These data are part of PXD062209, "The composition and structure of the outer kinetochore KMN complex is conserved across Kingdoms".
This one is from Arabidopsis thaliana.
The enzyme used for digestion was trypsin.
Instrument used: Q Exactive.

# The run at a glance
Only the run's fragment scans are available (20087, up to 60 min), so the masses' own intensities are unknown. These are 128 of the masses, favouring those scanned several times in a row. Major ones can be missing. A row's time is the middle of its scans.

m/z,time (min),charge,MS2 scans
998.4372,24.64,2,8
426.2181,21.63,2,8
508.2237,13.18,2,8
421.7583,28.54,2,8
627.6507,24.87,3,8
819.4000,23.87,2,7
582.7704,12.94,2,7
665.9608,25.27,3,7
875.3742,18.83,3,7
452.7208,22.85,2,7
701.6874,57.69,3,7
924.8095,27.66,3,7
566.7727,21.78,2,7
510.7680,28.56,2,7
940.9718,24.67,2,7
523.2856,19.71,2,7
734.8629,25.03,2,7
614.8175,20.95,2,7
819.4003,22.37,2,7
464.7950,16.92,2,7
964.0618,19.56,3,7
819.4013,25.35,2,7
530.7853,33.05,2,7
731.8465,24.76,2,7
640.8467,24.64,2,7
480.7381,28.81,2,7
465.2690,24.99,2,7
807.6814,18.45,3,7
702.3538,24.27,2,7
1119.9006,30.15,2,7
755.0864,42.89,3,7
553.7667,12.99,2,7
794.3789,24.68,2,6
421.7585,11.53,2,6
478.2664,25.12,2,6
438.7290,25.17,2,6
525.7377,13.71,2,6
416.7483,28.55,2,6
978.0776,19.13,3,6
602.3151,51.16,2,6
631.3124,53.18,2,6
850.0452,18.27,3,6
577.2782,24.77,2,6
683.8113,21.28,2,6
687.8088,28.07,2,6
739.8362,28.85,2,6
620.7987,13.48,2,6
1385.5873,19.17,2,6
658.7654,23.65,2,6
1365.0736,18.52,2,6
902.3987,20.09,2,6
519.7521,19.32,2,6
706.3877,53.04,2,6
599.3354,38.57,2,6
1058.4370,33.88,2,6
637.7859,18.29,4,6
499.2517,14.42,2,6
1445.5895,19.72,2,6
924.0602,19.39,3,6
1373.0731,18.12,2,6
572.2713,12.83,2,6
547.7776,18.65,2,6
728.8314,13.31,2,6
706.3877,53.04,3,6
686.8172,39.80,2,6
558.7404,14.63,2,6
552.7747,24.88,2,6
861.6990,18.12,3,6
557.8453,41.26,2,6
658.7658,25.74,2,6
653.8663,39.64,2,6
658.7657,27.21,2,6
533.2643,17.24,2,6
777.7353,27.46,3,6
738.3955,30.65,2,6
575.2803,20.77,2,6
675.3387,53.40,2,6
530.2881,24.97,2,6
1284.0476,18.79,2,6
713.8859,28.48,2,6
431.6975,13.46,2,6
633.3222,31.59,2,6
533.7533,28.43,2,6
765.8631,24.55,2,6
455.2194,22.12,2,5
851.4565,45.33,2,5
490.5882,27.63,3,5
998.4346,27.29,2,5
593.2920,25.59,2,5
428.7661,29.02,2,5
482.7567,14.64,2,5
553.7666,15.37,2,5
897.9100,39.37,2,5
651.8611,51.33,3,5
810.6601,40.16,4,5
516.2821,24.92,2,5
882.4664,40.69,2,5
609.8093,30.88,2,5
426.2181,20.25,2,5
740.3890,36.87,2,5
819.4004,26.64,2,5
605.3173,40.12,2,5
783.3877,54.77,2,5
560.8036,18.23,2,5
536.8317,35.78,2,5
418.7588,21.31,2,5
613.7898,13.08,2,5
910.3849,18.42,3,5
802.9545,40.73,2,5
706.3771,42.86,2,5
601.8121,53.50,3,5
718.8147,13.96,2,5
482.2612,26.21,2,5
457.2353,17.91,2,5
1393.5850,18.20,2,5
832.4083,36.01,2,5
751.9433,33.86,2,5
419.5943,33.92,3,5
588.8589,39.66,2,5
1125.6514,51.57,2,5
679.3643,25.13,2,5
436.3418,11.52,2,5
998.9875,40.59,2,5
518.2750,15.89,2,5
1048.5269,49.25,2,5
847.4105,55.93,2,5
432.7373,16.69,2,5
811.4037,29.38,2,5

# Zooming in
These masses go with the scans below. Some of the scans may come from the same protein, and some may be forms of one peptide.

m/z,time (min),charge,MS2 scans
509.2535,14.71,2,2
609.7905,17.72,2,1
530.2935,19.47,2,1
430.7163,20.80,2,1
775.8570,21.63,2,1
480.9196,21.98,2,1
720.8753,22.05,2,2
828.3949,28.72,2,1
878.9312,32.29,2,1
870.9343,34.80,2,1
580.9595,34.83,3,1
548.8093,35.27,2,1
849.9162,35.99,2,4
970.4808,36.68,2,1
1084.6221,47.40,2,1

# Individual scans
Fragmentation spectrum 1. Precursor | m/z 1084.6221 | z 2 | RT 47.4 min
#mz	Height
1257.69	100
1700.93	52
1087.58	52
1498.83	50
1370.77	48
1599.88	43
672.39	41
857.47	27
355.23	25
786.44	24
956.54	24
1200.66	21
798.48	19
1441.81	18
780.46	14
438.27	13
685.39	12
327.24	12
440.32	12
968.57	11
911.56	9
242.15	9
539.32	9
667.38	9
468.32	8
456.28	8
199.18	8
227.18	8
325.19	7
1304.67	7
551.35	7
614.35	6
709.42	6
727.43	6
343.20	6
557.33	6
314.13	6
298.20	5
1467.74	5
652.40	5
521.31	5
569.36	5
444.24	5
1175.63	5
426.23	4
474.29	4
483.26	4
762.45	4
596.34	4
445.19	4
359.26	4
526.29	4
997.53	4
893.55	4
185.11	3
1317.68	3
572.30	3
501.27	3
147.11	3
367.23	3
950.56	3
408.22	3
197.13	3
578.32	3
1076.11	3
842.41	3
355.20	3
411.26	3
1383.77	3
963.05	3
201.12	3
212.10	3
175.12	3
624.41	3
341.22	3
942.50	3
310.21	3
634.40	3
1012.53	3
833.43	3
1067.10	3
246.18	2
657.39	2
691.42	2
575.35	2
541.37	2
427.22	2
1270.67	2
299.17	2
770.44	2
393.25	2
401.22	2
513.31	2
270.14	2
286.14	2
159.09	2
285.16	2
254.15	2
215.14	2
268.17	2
Assigned peaks: 147.11 [y1], 197.13 [internal LT-H2O], 199.18 [a2], 212.10 [internal NP], 215.14 [internal LT], 227.18 [b2], 242.15 [internal LAG], 246.18 [y2], 285.16 [internal VAN], 299.17 [internal GALG], 314.13 [internal PTD], 327.24 [a4], 343.20 [internal AGLT], 355.23 [b4], 359.26 [y3], 401.22 [internal GIMV], 427.22 [internal PTDL], 440.32 [a5], 456.28 [y4-H2O], 468.32 [b5], 474.29 [y4], 526.29 [internal PTDLV], 541.37 [a6], 551.35 [b6-H2O], 557.33 [y5-H2O], 569.36 [b6], 652.40 [b7-H2O], 672.39 [y6], 709.42 [b8-H2O], 727.43 [b8], 780.46 [b9-H2O], 786.44 [y7], 798.48 [b9], 857.47 [y8], 893.55 [b10-H2O], 911.56 [b10], 950.56 [b11-H2O], 956.54 [y9], 968.57 [b11], 1076.11 [prec-NH3++], 1087.58 [y10], 1200.66 [y11], 1257.69 [y12], 1370.77 [y13], 1441.81 [y14], 1498.83 [y15], 1599.88 [y16], 1700.93 [y17]
Peptide: ILAGLTTGALGIMVANPTDLVK
Conf.: high, 99%
Source protein: Mitochondrial uncoupling protein 1 (PUMP1, O81845)

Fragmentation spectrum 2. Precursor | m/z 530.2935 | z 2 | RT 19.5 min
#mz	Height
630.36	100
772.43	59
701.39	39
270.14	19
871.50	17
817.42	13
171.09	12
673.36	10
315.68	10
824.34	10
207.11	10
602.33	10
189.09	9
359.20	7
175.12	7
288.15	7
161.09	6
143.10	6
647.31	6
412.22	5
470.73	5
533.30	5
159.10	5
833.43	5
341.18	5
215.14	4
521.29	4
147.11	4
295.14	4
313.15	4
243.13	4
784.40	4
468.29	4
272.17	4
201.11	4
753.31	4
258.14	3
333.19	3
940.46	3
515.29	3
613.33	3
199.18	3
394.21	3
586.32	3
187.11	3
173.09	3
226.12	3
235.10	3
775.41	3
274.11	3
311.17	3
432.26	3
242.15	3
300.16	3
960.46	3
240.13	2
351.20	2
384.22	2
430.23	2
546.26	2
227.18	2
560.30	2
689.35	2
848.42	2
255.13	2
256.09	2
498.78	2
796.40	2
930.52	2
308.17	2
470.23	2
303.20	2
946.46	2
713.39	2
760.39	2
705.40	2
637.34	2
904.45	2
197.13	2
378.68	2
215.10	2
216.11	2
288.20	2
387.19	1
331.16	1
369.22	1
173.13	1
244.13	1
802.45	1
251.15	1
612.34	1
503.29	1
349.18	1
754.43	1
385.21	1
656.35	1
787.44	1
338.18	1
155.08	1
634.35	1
Assigned peaks: 161.09 [a2], 175.12 [y1], 187.11 [internal SV], 189.09 [b2], 240.13 [internal AAP], 242.15 [internal VAA], 258.14 [internal SVA], 270.14 [b3-H2O], 288.15 [b3], 315.68 [y6++], 333.19 [y3], 341.18 [b4-H2O], 351.20 [y7++], 359.20 [b4], 412.22 [b5-H2O], 430.23 [b5], 432.26 [y4], 515.29 [y5-H2O], 521.29 [prec-H2O++], 533.30 [y5], 612.34 [y6-H2O], 613.33 [y6-NH3], 630.36 [y6], 701.39 [y7], 772.43 [y8], 871.50 [y9]
Peptide: TSVAAPTVASR
Conf.: high, 99%
Source protein: Pentatricopeptide repeat-containing protein At1g02370, mitochondrial (At1g02370, Q9FZ24)

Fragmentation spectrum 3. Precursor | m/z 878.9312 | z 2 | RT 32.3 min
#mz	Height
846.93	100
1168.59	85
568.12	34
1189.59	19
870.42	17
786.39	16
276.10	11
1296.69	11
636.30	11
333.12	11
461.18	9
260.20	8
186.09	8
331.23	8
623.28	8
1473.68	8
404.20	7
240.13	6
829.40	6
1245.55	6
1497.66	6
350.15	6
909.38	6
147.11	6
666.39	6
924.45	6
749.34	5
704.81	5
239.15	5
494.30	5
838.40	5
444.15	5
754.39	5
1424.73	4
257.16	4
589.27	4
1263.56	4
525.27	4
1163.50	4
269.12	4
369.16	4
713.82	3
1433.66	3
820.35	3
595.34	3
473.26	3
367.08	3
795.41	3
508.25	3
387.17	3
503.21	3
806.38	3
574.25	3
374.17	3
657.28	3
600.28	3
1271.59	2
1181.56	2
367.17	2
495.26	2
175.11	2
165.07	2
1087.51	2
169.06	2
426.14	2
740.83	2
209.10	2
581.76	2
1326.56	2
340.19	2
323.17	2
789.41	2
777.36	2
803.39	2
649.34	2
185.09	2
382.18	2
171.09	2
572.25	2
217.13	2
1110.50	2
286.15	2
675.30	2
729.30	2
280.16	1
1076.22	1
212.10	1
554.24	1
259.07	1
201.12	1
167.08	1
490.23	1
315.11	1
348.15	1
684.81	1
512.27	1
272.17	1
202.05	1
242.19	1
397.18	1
Assigned peaks: 147.11 [y1], 169.06 [b2-NH3], 186.09 [b2], 242.19 [y2-H2O], 257.16 [internal QK], 260.20 [y2], 269.12 [b3-CH4SO], 276.10 [internal QM[+15.9949]], 315.11 [b3-H2O], 331.23 [y3], 333.12 [b3], 374.17 [internal PFE], 397.18 [b4-CH4SO], 404.20 [internal M[+15.9949]QK], 444.15 [b4-NH3], 461.18 [b4], 494.30 [y4], 503.21 [internal PFEE], 525.27 [b5-CH4SO], 572.25 [b5-NH3], 574.25 [internal PFEEA], 581.76 [b10++], 589.27 [b5], 595.34 [y5], 623.28 [b11-H2O++], 666.39 [y6], 675.30 [internal PFEEAT], 704.81 [b12-H2O++], 713.82 [b12++], 740.83 [b13-NH3++], 749.34 [b13++], 754.39 [y13-CH4SO++], 786.39 [y13++], 795.41 [y7], 846.93 [prec-CH4SO++], 870.42 [prec-NH3++], 924.45 [y8], 1168.59 [y10], 1245.55 [b11-H2O], 1263.56 [b11], 1296.69 [y11], 1424.73 [y12], 1433.66 [b13-CH4SO], 1497.66 [b13]
Peptide: GQM[+15.9949]QKPFEEATYALK
Conf.: high, 99%
Source protein: Peptidyl-prolyl cis-trans isomerase Pin1 (PIN1, Q9SL42)

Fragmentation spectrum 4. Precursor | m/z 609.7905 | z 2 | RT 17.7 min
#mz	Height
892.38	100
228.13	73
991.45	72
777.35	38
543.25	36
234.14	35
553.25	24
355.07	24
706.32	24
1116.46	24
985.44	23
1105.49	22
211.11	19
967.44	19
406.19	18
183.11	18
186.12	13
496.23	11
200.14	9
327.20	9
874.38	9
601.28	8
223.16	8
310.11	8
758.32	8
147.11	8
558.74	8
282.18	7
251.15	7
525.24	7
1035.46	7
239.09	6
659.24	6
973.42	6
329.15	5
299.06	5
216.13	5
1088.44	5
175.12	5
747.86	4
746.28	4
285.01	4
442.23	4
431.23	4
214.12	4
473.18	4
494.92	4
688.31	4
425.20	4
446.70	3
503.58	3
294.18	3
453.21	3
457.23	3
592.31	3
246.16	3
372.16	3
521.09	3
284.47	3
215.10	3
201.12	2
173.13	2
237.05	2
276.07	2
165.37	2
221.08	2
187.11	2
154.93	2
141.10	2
Assigned peaks: 147.11 [y1], 186.12 [internal NV-CO], 187.11 [internal VD-CO], 200.14 [a2], 211.11 [b2-NH3], 214.12 [internal NV], 215.10 [internal VD], 216.13 [y2-H2O], 228.13 [b2], 234.14 [y2], 310.11 [internal HGD], 327.20 [b3], 329.15 [internal NVD], 406.19 [y4], 425.20 [b4-NH3], 442.23 [b4], 446.70 [y8++], 473.18 [internal YHGD], 496.23 [y9++], 525.24 [y5-H2O], 543.25 [y5], 553.25 [y10++], 601.28 [prec-NH3++], 688.31 [y6-H2O], 706.32 [y6], 777.35 [y7], 874.38 [y8-H2O], 892.38 [y8], 967.44 [b9-H2O], 985.44 [b9], 991.45 [y9], 1105.49 [y10]
Peptide: LNVDAYHGDSK
Conf.: high, 99%
Source protein: Ricin B-like lectin EULS3 (EULS3, Q945P1)

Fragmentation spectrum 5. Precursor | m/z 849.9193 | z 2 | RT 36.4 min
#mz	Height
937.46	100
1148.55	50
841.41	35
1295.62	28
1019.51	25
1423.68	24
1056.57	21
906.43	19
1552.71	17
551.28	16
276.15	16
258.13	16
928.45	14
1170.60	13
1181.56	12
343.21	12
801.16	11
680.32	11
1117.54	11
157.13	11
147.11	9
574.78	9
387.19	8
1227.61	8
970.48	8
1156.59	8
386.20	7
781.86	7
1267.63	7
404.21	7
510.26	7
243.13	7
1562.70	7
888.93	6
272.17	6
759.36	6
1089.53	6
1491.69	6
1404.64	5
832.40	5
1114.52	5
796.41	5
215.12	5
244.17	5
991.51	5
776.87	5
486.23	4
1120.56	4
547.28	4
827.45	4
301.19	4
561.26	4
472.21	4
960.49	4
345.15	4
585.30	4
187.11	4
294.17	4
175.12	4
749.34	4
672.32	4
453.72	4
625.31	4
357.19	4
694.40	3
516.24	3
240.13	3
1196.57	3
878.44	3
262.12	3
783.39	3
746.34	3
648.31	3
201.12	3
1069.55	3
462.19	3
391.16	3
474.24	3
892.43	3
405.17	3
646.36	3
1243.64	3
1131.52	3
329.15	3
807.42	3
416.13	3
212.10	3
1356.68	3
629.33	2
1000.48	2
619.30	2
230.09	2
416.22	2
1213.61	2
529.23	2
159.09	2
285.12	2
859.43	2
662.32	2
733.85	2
Assigned peaks: 147.11 [y1], 187.11 [internal VS], 243.13 [internal IE], 276.15 [y2], 357.19 [b3], 386.20 [y3-H2O], 387.19 [y3-NH3], 404.21 [y3], 405.17 [internal EFQ], 453.72 [b8++], 486.23 [b4], 510.26 [b9++], 551.28 [y4], 574.78 [b10++], 585.30 [b5], 648.31 [b11++], 662.32 [y5-H2O], 672.32 [b6], 680.32 [y5], 759.36 [b7], 776.87 [b13++], 841.41 [prec-NH3++], 878.44 [a8], 906.43 [b8], 991.51 [a9], 1019.51 [b9], 1120.56 [a10], 1131.52 [b10-NH3], 1148.55 [b10], 1196.57 [y10-NH3], 1213.61 [y10], 1267.63 [a11], 1295.62 [b11], 1423.68 [b12], 1552.71 [b13]
Peptide: RAEEVSSFIEFQEK
Conf.: high, 99%
Source protein: Protein SUPPRESSOR OF GENE SILENCING 3 (SGS3, Q9LDX1)
Probable second peptide in the scan: DVQEASVYEGYTLPK, charge 2, m/z 849.91; its peaks: 244.17 [y2], 807.42 [y7], 970.48 [y8], 1069.55 [y9], 1156.59 [y10], 1227.61 [y11]

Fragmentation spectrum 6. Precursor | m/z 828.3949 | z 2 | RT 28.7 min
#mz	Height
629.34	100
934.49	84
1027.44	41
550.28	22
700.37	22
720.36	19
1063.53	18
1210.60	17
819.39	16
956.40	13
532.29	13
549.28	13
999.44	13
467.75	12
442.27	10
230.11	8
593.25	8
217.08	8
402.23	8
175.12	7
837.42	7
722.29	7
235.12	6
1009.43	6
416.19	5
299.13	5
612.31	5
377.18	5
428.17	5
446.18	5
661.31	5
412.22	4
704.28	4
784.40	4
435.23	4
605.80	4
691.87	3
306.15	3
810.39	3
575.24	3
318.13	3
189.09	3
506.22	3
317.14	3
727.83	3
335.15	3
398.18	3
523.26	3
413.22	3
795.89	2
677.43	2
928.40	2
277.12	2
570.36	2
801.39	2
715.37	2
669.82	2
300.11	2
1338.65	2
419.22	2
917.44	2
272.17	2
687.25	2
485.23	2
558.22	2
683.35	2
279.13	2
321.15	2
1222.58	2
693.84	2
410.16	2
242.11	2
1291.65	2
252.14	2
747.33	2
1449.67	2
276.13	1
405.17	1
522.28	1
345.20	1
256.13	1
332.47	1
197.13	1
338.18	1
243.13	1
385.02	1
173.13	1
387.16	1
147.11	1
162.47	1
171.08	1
Assigned peaks: 175.12 [y1], 189.09 [a2], 217.08 [b2], 230.11 [internal TQ], 235.12 [internal PH], 276.13 [internal QF], 277.12 [internal FE], 300.11 [b3-H2O], 306.15 [internal PHA], 318.13 [b3], 321.15 [y2-NH3], 338.18 [y2], 377.18 [internal TQF], 387.16 [internal QFE-H2O], 405.17 [internal QFE], 419.22 [y7++], 428.17 [b4-H2O], 435.23 [y3], 446.18 [b4], 467.75 [y8++], 523.26 [y9-H2O++], 532.29 [y4], 575.24 [b5-H2O], 593.25 [b5], 605.80 [y10++], 612.31 [y5-NH3], 629.34 [y5], 661.31 [y11-NH3++], 669.82 [y11++], 683.35 [y6-NH3], 700.37 [y6], 704.28 [b6-H2O], 720.36 [y12++], 722.29 [b6], 819.39 [prec-H2O++], 837.42 [y7], 917.44 [y8-NH3], 934.49 [y8], 956.40 [b8], 999.44 [a9], 1009.43 [b9-H2O], 1027.44 [b9], 1063.53 [y9], 1210.60 [y10], 1338.65 [y11]
Peptide: SETQFEPHAPPPYR
Conf.: high, 99%
Source protein: Ricin B-like lectin EULS3 (EULS3, Q945P1)

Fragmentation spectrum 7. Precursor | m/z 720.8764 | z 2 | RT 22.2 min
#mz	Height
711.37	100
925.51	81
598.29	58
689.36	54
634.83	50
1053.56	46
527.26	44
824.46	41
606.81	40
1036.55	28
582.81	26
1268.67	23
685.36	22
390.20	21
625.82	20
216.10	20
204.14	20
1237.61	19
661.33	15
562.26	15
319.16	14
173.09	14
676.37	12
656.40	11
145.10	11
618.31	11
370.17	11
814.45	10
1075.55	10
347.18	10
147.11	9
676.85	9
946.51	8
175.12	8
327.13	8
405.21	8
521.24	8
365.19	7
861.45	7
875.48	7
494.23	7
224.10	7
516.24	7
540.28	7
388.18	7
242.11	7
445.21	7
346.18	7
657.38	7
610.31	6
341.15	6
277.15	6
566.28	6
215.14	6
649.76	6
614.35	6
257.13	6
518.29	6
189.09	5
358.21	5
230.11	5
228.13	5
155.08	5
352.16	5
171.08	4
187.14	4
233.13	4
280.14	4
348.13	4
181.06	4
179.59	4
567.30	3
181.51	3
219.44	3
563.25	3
Assigned peaks: 145.10 [a2], 147.11 [y1], 155.08 [b2-H2O], 171.08 [internal TS-H2O], 173.09 [b2], 187.14 [internal TL-CO], 189.09 [internal TS], 204.14 [y2], 215.14 [internal TL], 216.10 [internal SQ], 230.11 [internal QT], 242.11 [b3-H2O], 257.13 [internal QQ], 280.14 [internal AHA], 319.16 [y3], 370.17 [b4-H2O], 388.18 [b4], 390.20 [y4], 445.21 [internal TSQQ], 516.24 [b5], 518.29 [y10-H2O++], 527.26 [y5], 582.81 [y11-NH3++], 598.29 [y6], 610.31 [b12-H2O++], 625.82 [y12-H2O++], 634.83 [y12++], 676.85 [y13-NH3++], 685.36 [y13++], 711.37 [y7], 824.46 [y8], 925.51 [y9], 1036.55 [y10-NH3], 1053.56 [y10], 1237.61 [b12], 1268.67 [y12]
Peptide: ATSQQTLLAHADGK
Conf.: high, 99%
Source protein: U1-type domain-containing protein (Q8LFS1)

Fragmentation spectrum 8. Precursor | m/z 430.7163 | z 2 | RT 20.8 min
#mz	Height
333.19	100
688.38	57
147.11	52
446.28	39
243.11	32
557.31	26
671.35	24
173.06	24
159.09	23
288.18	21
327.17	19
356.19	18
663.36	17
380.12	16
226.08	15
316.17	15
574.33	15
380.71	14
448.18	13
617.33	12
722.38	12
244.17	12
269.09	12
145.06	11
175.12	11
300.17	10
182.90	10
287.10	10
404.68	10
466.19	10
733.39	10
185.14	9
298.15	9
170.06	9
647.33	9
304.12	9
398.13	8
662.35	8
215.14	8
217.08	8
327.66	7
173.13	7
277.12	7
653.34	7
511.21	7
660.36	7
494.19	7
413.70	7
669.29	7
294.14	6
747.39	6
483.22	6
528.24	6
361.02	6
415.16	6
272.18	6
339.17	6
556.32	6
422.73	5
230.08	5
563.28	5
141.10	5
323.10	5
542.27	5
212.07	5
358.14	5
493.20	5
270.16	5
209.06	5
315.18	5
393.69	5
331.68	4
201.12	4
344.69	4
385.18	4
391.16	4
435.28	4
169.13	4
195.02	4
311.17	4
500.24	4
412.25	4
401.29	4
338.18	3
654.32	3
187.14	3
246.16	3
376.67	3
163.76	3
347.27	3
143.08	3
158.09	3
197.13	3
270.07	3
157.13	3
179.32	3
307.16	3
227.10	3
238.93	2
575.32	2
Assigned peaks: 145.06 [a2], 147.11 [y1], 159.09 [imm. W], 173.06 [b2], 230.08 [internal DN], 269.09 [b3-H2O], 270.07 [b3-NH3], 272.18 [internal LW-CO], 287.10 [b3], 300.17 [internal LW], 315.18 [y2-H2O], 316.17 [y2-NH3], 333.19 [y2], 344.69 [y5++], 356.19 [internal NQL], 358.14 [internal DNQ], 393.69 [y6-NH3++], 398.13 [b4-NH3], 415.16 [b4], 446.28 [y3], 500.24 [a5], 511.21 [b5-NH3], 528.24 [b5], 542.27 [internal NQLW], 556.32 [y4-H2O], 557.31 [y4-NH3], 574.33 [y4], 671.35 [y5-NH3], 688.38 [y5]
Peptide: GDNQLWK
Conf.: high, 99%
Source protein: Ricin B-like lectin EULS3 (EULS3, Q945P1)

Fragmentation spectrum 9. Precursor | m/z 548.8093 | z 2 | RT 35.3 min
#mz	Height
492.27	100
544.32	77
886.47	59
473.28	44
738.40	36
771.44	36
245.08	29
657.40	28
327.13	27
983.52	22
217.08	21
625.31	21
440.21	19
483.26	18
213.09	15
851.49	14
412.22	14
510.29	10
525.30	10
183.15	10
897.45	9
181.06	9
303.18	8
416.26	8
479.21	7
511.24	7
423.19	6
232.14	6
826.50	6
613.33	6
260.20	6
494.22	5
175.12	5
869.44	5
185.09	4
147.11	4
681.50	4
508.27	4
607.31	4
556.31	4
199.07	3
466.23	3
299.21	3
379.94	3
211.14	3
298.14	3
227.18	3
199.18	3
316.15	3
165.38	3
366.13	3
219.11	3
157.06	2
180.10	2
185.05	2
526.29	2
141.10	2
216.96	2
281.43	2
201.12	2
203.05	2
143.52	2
Assigned peaks: 175.12 [y1], 183.15 [a2], 185.09 [internal PD-CO], 211.14 [b2], 213.09 [internal PD], 232.14 [y2], 303.18 [y3], 327.13 [internal PDN], 412.22 [a4], 416.26 [y4], 423.19 [b4-NH3], 440.21 [b4], 473.28 [y5], 483.26 [y10-H2O++], 492.27 [y10++], 544.32 [y6], 607.31 [b6-NH3], 657.40 [y7], 771.44 [y8], 869.44 [y9-NH3], 886.47 [y9], 983.52 [y10]
Peptide: LPDNLAGLAGR
Conf.: high, 99%
Source protein: Ricin B-like lectin EULS3 (EULS3, Q945P1)
Probable second peptide in the scan: DEIIDSYIK, charge 2, m/z 548.28; its peaks: 147.11 [y1], 245.08 [b2], 260.20 [y2], 510.29 [y4], 625.31 [y5], 738.40 [y6], 851.49 [y7]

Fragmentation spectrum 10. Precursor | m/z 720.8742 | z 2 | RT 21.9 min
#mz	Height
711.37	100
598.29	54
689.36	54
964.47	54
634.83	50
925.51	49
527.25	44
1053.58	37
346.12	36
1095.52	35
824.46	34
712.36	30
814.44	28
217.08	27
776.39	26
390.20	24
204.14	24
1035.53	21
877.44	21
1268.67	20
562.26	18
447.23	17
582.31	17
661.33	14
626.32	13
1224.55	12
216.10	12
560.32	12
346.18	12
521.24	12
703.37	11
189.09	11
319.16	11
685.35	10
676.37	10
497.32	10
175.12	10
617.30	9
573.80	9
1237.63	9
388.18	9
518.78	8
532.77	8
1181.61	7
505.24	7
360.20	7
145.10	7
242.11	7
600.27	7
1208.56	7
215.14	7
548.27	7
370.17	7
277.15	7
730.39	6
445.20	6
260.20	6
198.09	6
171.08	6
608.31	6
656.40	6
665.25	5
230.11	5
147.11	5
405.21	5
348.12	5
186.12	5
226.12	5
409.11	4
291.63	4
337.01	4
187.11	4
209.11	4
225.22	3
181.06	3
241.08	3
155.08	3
Same precursor as scan 7 and at about the same time. Recurring here: scan 7's y6, y7, y8, y9, y10, y12, y12++ and y13++.
Assigned peaks: 145.10 [a2], 147.11 [y1], 155.08 [b2-H2O], 171.08 [internal TS-H2O], 187.11 [y2-NH3], 189.09 [internal TS], 198.09 [internal SQ-H2O], 204.14 [y2], 215.14 [internal TL], 216.10 [internal SQ], 230.11 [internal QT], 242.11 [b3-H2O], 319.16 [y3], 370.17 [b4-H2O], 388.18 [b4], 390.20 [y4], 445.20 [internal TSQQ], 518.78 [y10-NH3++], 527.25 [y5], 582.31 [y11-H2O++], 598.29 [y6], 600.27 [b6-NH3], 626.32 [y12-NH3++], 634.83 [y12++], 685.35 [y13++], 711.37 [y7], 712.36 [prec-NH3++], 730.39 [b7], 824.46 [y8], 925.51 [y9], 1053.58 [y10], 1181.61 [y11], 1237.63 [b12], 1268.67 [y12]
Peptide: ATSQQTLLAHADGK
Conf.: high, 99%
Source protein: U1-type domain-containing protein (Q8LFS1)

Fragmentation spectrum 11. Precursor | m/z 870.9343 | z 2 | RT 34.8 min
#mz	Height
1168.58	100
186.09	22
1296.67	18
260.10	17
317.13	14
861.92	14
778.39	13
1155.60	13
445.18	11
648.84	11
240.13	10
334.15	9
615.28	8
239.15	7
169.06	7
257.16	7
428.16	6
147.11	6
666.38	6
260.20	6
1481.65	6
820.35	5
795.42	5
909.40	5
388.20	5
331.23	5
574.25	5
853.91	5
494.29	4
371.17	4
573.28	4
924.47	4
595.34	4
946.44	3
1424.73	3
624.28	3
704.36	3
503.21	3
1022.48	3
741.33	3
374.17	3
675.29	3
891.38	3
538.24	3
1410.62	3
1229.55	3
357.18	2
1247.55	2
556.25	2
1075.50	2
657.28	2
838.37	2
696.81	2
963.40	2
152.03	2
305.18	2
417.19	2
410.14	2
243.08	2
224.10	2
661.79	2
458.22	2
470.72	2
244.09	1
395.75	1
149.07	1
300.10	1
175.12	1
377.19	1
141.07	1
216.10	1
Relative to scan 3, the neutral mass is about 15.99 Da lighter. Shared peaks include scan 3's y4, y5, y6, y7, y8, y10, y11 and y12. Shifted by that mass: scan 3's b3 to 317.13, b4 to 445.18, b5 to 573.28, b11 to 1247.55, b13 to 1481.65.
Assigned peaks: 147.11 [y1], 169.06 [b2-NH3], 186.09 [b2], 257.16 [internal QK], 260.10 [internal QM], 260.20 [y2], 300.10 [b3-NH3], 317.13 [b3], 331.23 [y3], 374.17 [internal PFE], 388.20 [internal MQK], 417.19 [a4], 428.16 [b4-NH3], 445.18 [b4], 494.29 [y4], 503.21 [internal PFEE], 538.24 [b9++], 556.25 [b5-NH3], 573.28 [b5], 595.34 [y5], 615.28 [b11-H2O++], 624.28 [b11++], 648.84 [y11++], 666.38 [y6], 675.29 [internal PFEEAT], 696.81 [b12-H2O++], 704.36 [y12-NH3++], 741.33 [b13++], 778.39 [y13++], 795.42 [y7], 861.92 [prec-H2O++], 924.47 [y8], 946.44 [b8], 1168.58 [y10], 1229.55 [b11-H2O], 1247.55 [b11], 1296.67 [y11], 1410.62 [b12], 1424.73 [y12], 1481.65 [b13]
Peptide: GQMQKPFEEATYALK
Conf.: high, 99%
Source protein: Peptidyl-prolyl cis-trans isomerase Pin1 (PIN1, Q9SL42)

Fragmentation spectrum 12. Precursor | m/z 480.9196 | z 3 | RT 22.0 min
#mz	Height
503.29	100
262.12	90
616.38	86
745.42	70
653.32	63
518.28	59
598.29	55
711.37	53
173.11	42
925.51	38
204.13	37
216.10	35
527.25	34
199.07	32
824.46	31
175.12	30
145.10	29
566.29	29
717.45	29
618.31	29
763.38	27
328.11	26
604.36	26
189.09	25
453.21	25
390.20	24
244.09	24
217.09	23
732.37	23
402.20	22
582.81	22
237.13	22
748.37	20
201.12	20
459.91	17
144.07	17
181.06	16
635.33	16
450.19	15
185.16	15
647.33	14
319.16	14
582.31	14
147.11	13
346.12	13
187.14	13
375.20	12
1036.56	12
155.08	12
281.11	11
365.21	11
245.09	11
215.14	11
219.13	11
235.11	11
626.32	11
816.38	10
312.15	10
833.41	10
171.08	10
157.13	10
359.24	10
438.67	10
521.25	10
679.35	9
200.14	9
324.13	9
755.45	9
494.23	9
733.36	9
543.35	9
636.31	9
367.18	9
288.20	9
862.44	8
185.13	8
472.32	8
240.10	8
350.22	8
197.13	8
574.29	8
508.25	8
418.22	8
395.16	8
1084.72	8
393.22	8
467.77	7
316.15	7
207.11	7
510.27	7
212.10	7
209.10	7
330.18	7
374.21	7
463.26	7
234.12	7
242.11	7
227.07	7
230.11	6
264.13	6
The same neutral mass as scan 7, at another charge and at about the same time. Shared peaks include scan 7's y2, y3, y4, y5, y6, y7, y8 and y9.
Assigned peaks: 145.10 [a2], 147.11 [y1], 155.08 [b2-H2O], 204.13 [y2], 242.11 [b3-H2O], 244.09 [internal ADG], 264.13 [y5++], 319.16 [y3], 324.13 [internal HAD], 390.20 [y4], 393.22 [internal LAHA], 463.26 [y9++], 518.28 [y10-H2O++], 527.25 [y5], 582.31 [y11-H2O++], 582.81 [y11-NH3++], 598.29 [y6], 626.32 [y12-NH3++], 711.37 [y7], 824.46 [y8], 925.51 [y9], 1036.56 [y10-NH3]
Peptide: ATSQQTLLAHADGK
Conf.: high, 99%
Source protein: U1-type domain-containing protein (Q8LFS1)

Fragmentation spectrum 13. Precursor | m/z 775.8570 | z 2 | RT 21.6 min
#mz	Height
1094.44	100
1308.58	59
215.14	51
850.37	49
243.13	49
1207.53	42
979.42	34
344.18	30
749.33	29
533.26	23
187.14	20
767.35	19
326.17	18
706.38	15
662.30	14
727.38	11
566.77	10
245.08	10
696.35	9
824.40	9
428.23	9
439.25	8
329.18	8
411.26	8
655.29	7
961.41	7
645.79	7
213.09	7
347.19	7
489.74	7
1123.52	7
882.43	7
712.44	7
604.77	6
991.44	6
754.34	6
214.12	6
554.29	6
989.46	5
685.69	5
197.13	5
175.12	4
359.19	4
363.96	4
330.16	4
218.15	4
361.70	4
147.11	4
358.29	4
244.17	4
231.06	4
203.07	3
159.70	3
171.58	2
Assigned peaks: 147.11 [y1], 215.14 [a2], 218.15 [y2], 243.13 [b2], 245.08 [internal DE], 326.17 [b3-H2O], 329.18 [y3-H2O], 330.16 [y3-NH3], 344.18 [b3], 347.19 [y3], 439.25 [b4-H2O], 533.26 [y5], 554.29 [b5-H2O], 645.79 [y12-H2O++], 662.30 [y6], 749.33 [y7], 850.37 [y8], 961.41 [y9-H2O], 979.42 [y9], 1094.44 [y10], 1207.53 [y11], 1308.58 [y12]
Peptide: LETLDETSEGEEAK
Conf.: high, 99%
Source protein: U1-type domain-containing protein (Q8LFS1)

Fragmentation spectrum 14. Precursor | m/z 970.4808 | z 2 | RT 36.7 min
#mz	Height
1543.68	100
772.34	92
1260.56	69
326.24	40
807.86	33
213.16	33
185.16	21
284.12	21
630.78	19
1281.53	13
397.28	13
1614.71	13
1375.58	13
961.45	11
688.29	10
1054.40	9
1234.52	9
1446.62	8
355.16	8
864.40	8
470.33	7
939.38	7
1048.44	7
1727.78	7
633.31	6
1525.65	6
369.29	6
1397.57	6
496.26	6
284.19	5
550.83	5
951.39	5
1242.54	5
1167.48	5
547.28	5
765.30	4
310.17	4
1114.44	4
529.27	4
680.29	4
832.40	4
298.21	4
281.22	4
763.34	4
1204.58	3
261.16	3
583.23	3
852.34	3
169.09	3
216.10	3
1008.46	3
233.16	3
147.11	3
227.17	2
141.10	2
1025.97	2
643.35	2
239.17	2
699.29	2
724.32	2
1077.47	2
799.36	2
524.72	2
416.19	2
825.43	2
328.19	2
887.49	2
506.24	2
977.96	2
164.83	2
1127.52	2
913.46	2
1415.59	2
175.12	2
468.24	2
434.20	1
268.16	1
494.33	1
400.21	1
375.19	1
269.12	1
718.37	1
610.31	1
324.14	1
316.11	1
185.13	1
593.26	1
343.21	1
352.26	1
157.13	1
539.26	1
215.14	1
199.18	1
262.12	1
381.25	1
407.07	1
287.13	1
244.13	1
Assigned peaks: 147.11 [y1], 157.13 [internal LA-CO], 185.13 [internal LA], 185.16 [a2], 199.18 [internal IL-CO], 213.16 [b2], 227.17 [internal IL], 284.12 [internal PAD], 298.21 [internal ILA], 310.17 [y2], 316.11 [internal DEA], 324.14 [internal HW], 326.24 [b3], 355.16 [internal APAD], 369.29 [a4], 397.28 [b4], 494.33 [b5], 496.26 [y3], 583.23 [internal PADPSD], 630.78 [y10++], 633.31 [y4], 688.29 [y11++], 763.34 [y13-H2O++], 772.34 [y13++], 807.86 [y14++], 832.40 [y6], 864.40 [y15++], 961.45 [y7], 1242.54 [y10-H2O], 1260.56 [y10], 1375.58 [y11], 1446.62 [y12], 1525.65 [y13-H2O], 1543.68 [y13], 1614.71 [y14], 1727.78 [y15]
Peptide: VILAPADPSDEAQHWYK
Conf.: high, 99%
Source protein: Ricin B-like lectin EULS3 (EULS3, Q945P1)
Probable second peptide in the scan: IFNTAINLNSGDSSNMNK, charge 2, m/z 970.46; its peaks: 261.16 [b2], 506.24 [y4], 547.28 [b5], 852.34 [y8], 887.49 [b8], 939.38 [y9]

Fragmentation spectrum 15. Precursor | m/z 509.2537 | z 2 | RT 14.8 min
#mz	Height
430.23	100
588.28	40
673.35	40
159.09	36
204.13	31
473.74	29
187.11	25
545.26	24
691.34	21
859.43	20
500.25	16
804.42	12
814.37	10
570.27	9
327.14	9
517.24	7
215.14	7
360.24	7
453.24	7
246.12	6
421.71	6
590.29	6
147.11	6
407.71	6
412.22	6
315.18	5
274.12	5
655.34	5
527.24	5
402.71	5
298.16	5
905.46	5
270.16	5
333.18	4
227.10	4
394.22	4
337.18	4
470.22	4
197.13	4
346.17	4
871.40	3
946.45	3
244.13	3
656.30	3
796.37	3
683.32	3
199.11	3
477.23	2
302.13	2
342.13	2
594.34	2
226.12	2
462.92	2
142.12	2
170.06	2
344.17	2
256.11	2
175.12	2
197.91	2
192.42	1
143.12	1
Assigned peaks: 147.11 [y1], 159.09 [imm. W], 199.11 [internal PE-CO], 204.13 [y2], 227.10 [internal PE], 244.13 [internal KD], 246.12 [internal SW-CO], 256.11 [internal SW-H2O], 274.12 [internal SW], 327.14 [b3-H2O], 333.18 [y3], 337.18 [y6++], 342.13 [internal DPE], 412.22 [y4-H2O], 421.71 [y7-NH3++], 430.23 [y4], 470.22 [internal KDPE], 473.74 [y8++], 500.25 [prec-H2O++], 517.24 [internal SWKD], 527.24 [y5-H2O], 545.26 [y5], 570.27 [b5-H2O], 588.28 [b5], 655.34 [y6-H2O], 673.35 [y6], 796.37 [b7-H2O], 814.37 [b7], 859.43 [y7], 871.40 [b8], 946.45 [y8]
Peptide: ASWKDPEGK
Conf.: high, 99%
Source protein: Peptidyl-prolyl cis-trans isomerase Pin1 (PIN1, Q9SL42)

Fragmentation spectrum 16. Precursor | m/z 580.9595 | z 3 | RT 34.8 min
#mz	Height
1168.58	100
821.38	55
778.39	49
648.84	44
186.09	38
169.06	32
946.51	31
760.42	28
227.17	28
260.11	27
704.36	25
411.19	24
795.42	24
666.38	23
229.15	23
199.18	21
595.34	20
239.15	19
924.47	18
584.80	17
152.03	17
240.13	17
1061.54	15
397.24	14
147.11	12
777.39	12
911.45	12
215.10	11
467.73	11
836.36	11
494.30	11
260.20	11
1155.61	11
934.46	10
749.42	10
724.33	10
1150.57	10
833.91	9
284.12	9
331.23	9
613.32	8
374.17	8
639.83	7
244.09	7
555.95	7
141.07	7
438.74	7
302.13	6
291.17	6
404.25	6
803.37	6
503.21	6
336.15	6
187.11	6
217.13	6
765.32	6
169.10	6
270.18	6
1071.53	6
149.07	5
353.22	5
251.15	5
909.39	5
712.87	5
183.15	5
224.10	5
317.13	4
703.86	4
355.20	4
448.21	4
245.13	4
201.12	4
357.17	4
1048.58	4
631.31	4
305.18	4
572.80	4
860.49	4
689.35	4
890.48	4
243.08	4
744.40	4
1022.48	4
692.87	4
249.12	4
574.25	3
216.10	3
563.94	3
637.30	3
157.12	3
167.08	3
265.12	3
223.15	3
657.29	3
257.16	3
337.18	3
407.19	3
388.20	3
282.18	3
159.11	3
The same neutral mass as scan 11, in a different charge state and at about the same time. Shared peaks include that scan's y4, y5, y6, y7, y8, y10, y11++ and y13++.
Assigned peaks: 147.11 [y1], 169.06 [b2-NH3], 186.09 [b2], 217.13 [internal PF-CO], 245.13 [internal PF], 257.16 [internal QK], 260.11 [internal QM], 260.20 [y2], 265.12 [internal TY], 284.12 [internal EAT-H2O], 302.13 [internal EAT], 317.13 [b3], 331.23 [y3], 336.15 [internal ATY], 374.17 [internal PFE], 388.20 [internal MQK], 407.19 [internal ATYA], 494.30 [y4], 503.21 [internal PFEE], 574.25 [internal PFEEA], 584.80 [y10++], 595.34 [y5], 639.83 [y11-H2O++], 648.84 [y11++], 666.38 [y6], 703.86 [y12-H2O++], 704.36 [y12-NH3++], 712.87 [y12++], 778.39 [y13++], 795.42 [y7], 833.91 [y14-NH3++], 924.47 [y8], 1071.53 [y9], 1150.57 [y10-H2O], 1168.58 [y10]
Peptide: GQMQKPFEEATYALK
Conf.: high, 99%
Source protein: Peptidyl-prolyl cis-trans isomerase Pin1 (PIN1, Q9SL42)

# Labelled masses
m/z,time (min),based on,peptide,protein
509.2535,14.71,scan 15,ASWKDPEGK,PIN1
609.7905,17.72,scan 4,LNVDAYHGDSK,EULS3
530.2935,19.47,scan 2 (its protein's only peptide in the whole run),TSVAAPTVASR,At1g02370 (rests on one peptide)
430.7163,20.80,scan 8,GDNQLWK,EULS3
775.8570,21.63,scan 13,LETLDETSEGEEAK,U1-type domain-containing protein (Q8LFS1)
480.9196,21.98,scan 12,ATSQQTLLAHADGK,U1-type domain-containing protein (Q8LFS1)
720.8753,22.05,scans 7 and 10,ATSQQTLLAHADGK,U1-type domain-containing protein (Q8LFS1)
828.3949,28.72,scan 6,SETQFEPHAPPPYR,EULS3
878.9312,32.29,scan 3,GQM[+15.9949]QKPFEEATYALK,PIN1
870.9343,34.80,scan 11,GQMQKPFEEATYALK,PIN1
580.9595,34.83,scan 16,GQMQKPFEEATYALK,PIN1
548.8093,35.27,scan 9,LPDNLAGLAGR,EULS3
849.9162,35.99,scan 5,RAEEVSSFIEFQEK,SGS3
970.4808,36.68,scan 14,VILAPADPSDEAQHWYK,EULS3
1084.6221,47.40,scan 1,ILAGLTTGALGIMVANPTDLVK,PUMP1

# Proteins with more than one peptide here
- Scans 3, 11, 15 and 16: 2 peptides of Peptidyl-prolyl cis-trans isomerase Pin1 (PIN1, Q9SL42). These scans cover residues 23-31 and 84-98 of its 119 residues.
- Scans 4, 6, 8, 9 and 14: 5 peptides of Ricin B-like lectin EULS3 (EULS3, Q945P1). These scans cover residues 61-74, 156-166, 188-204, 279-289 and 307-313 of its 317 residues.
- Scans 7, 10, 12 and 13: 2 peptides of U1-type domain-containing protein (Q8LFS1). These scans cover residues 104-117 and 178-191 of its 275 residues.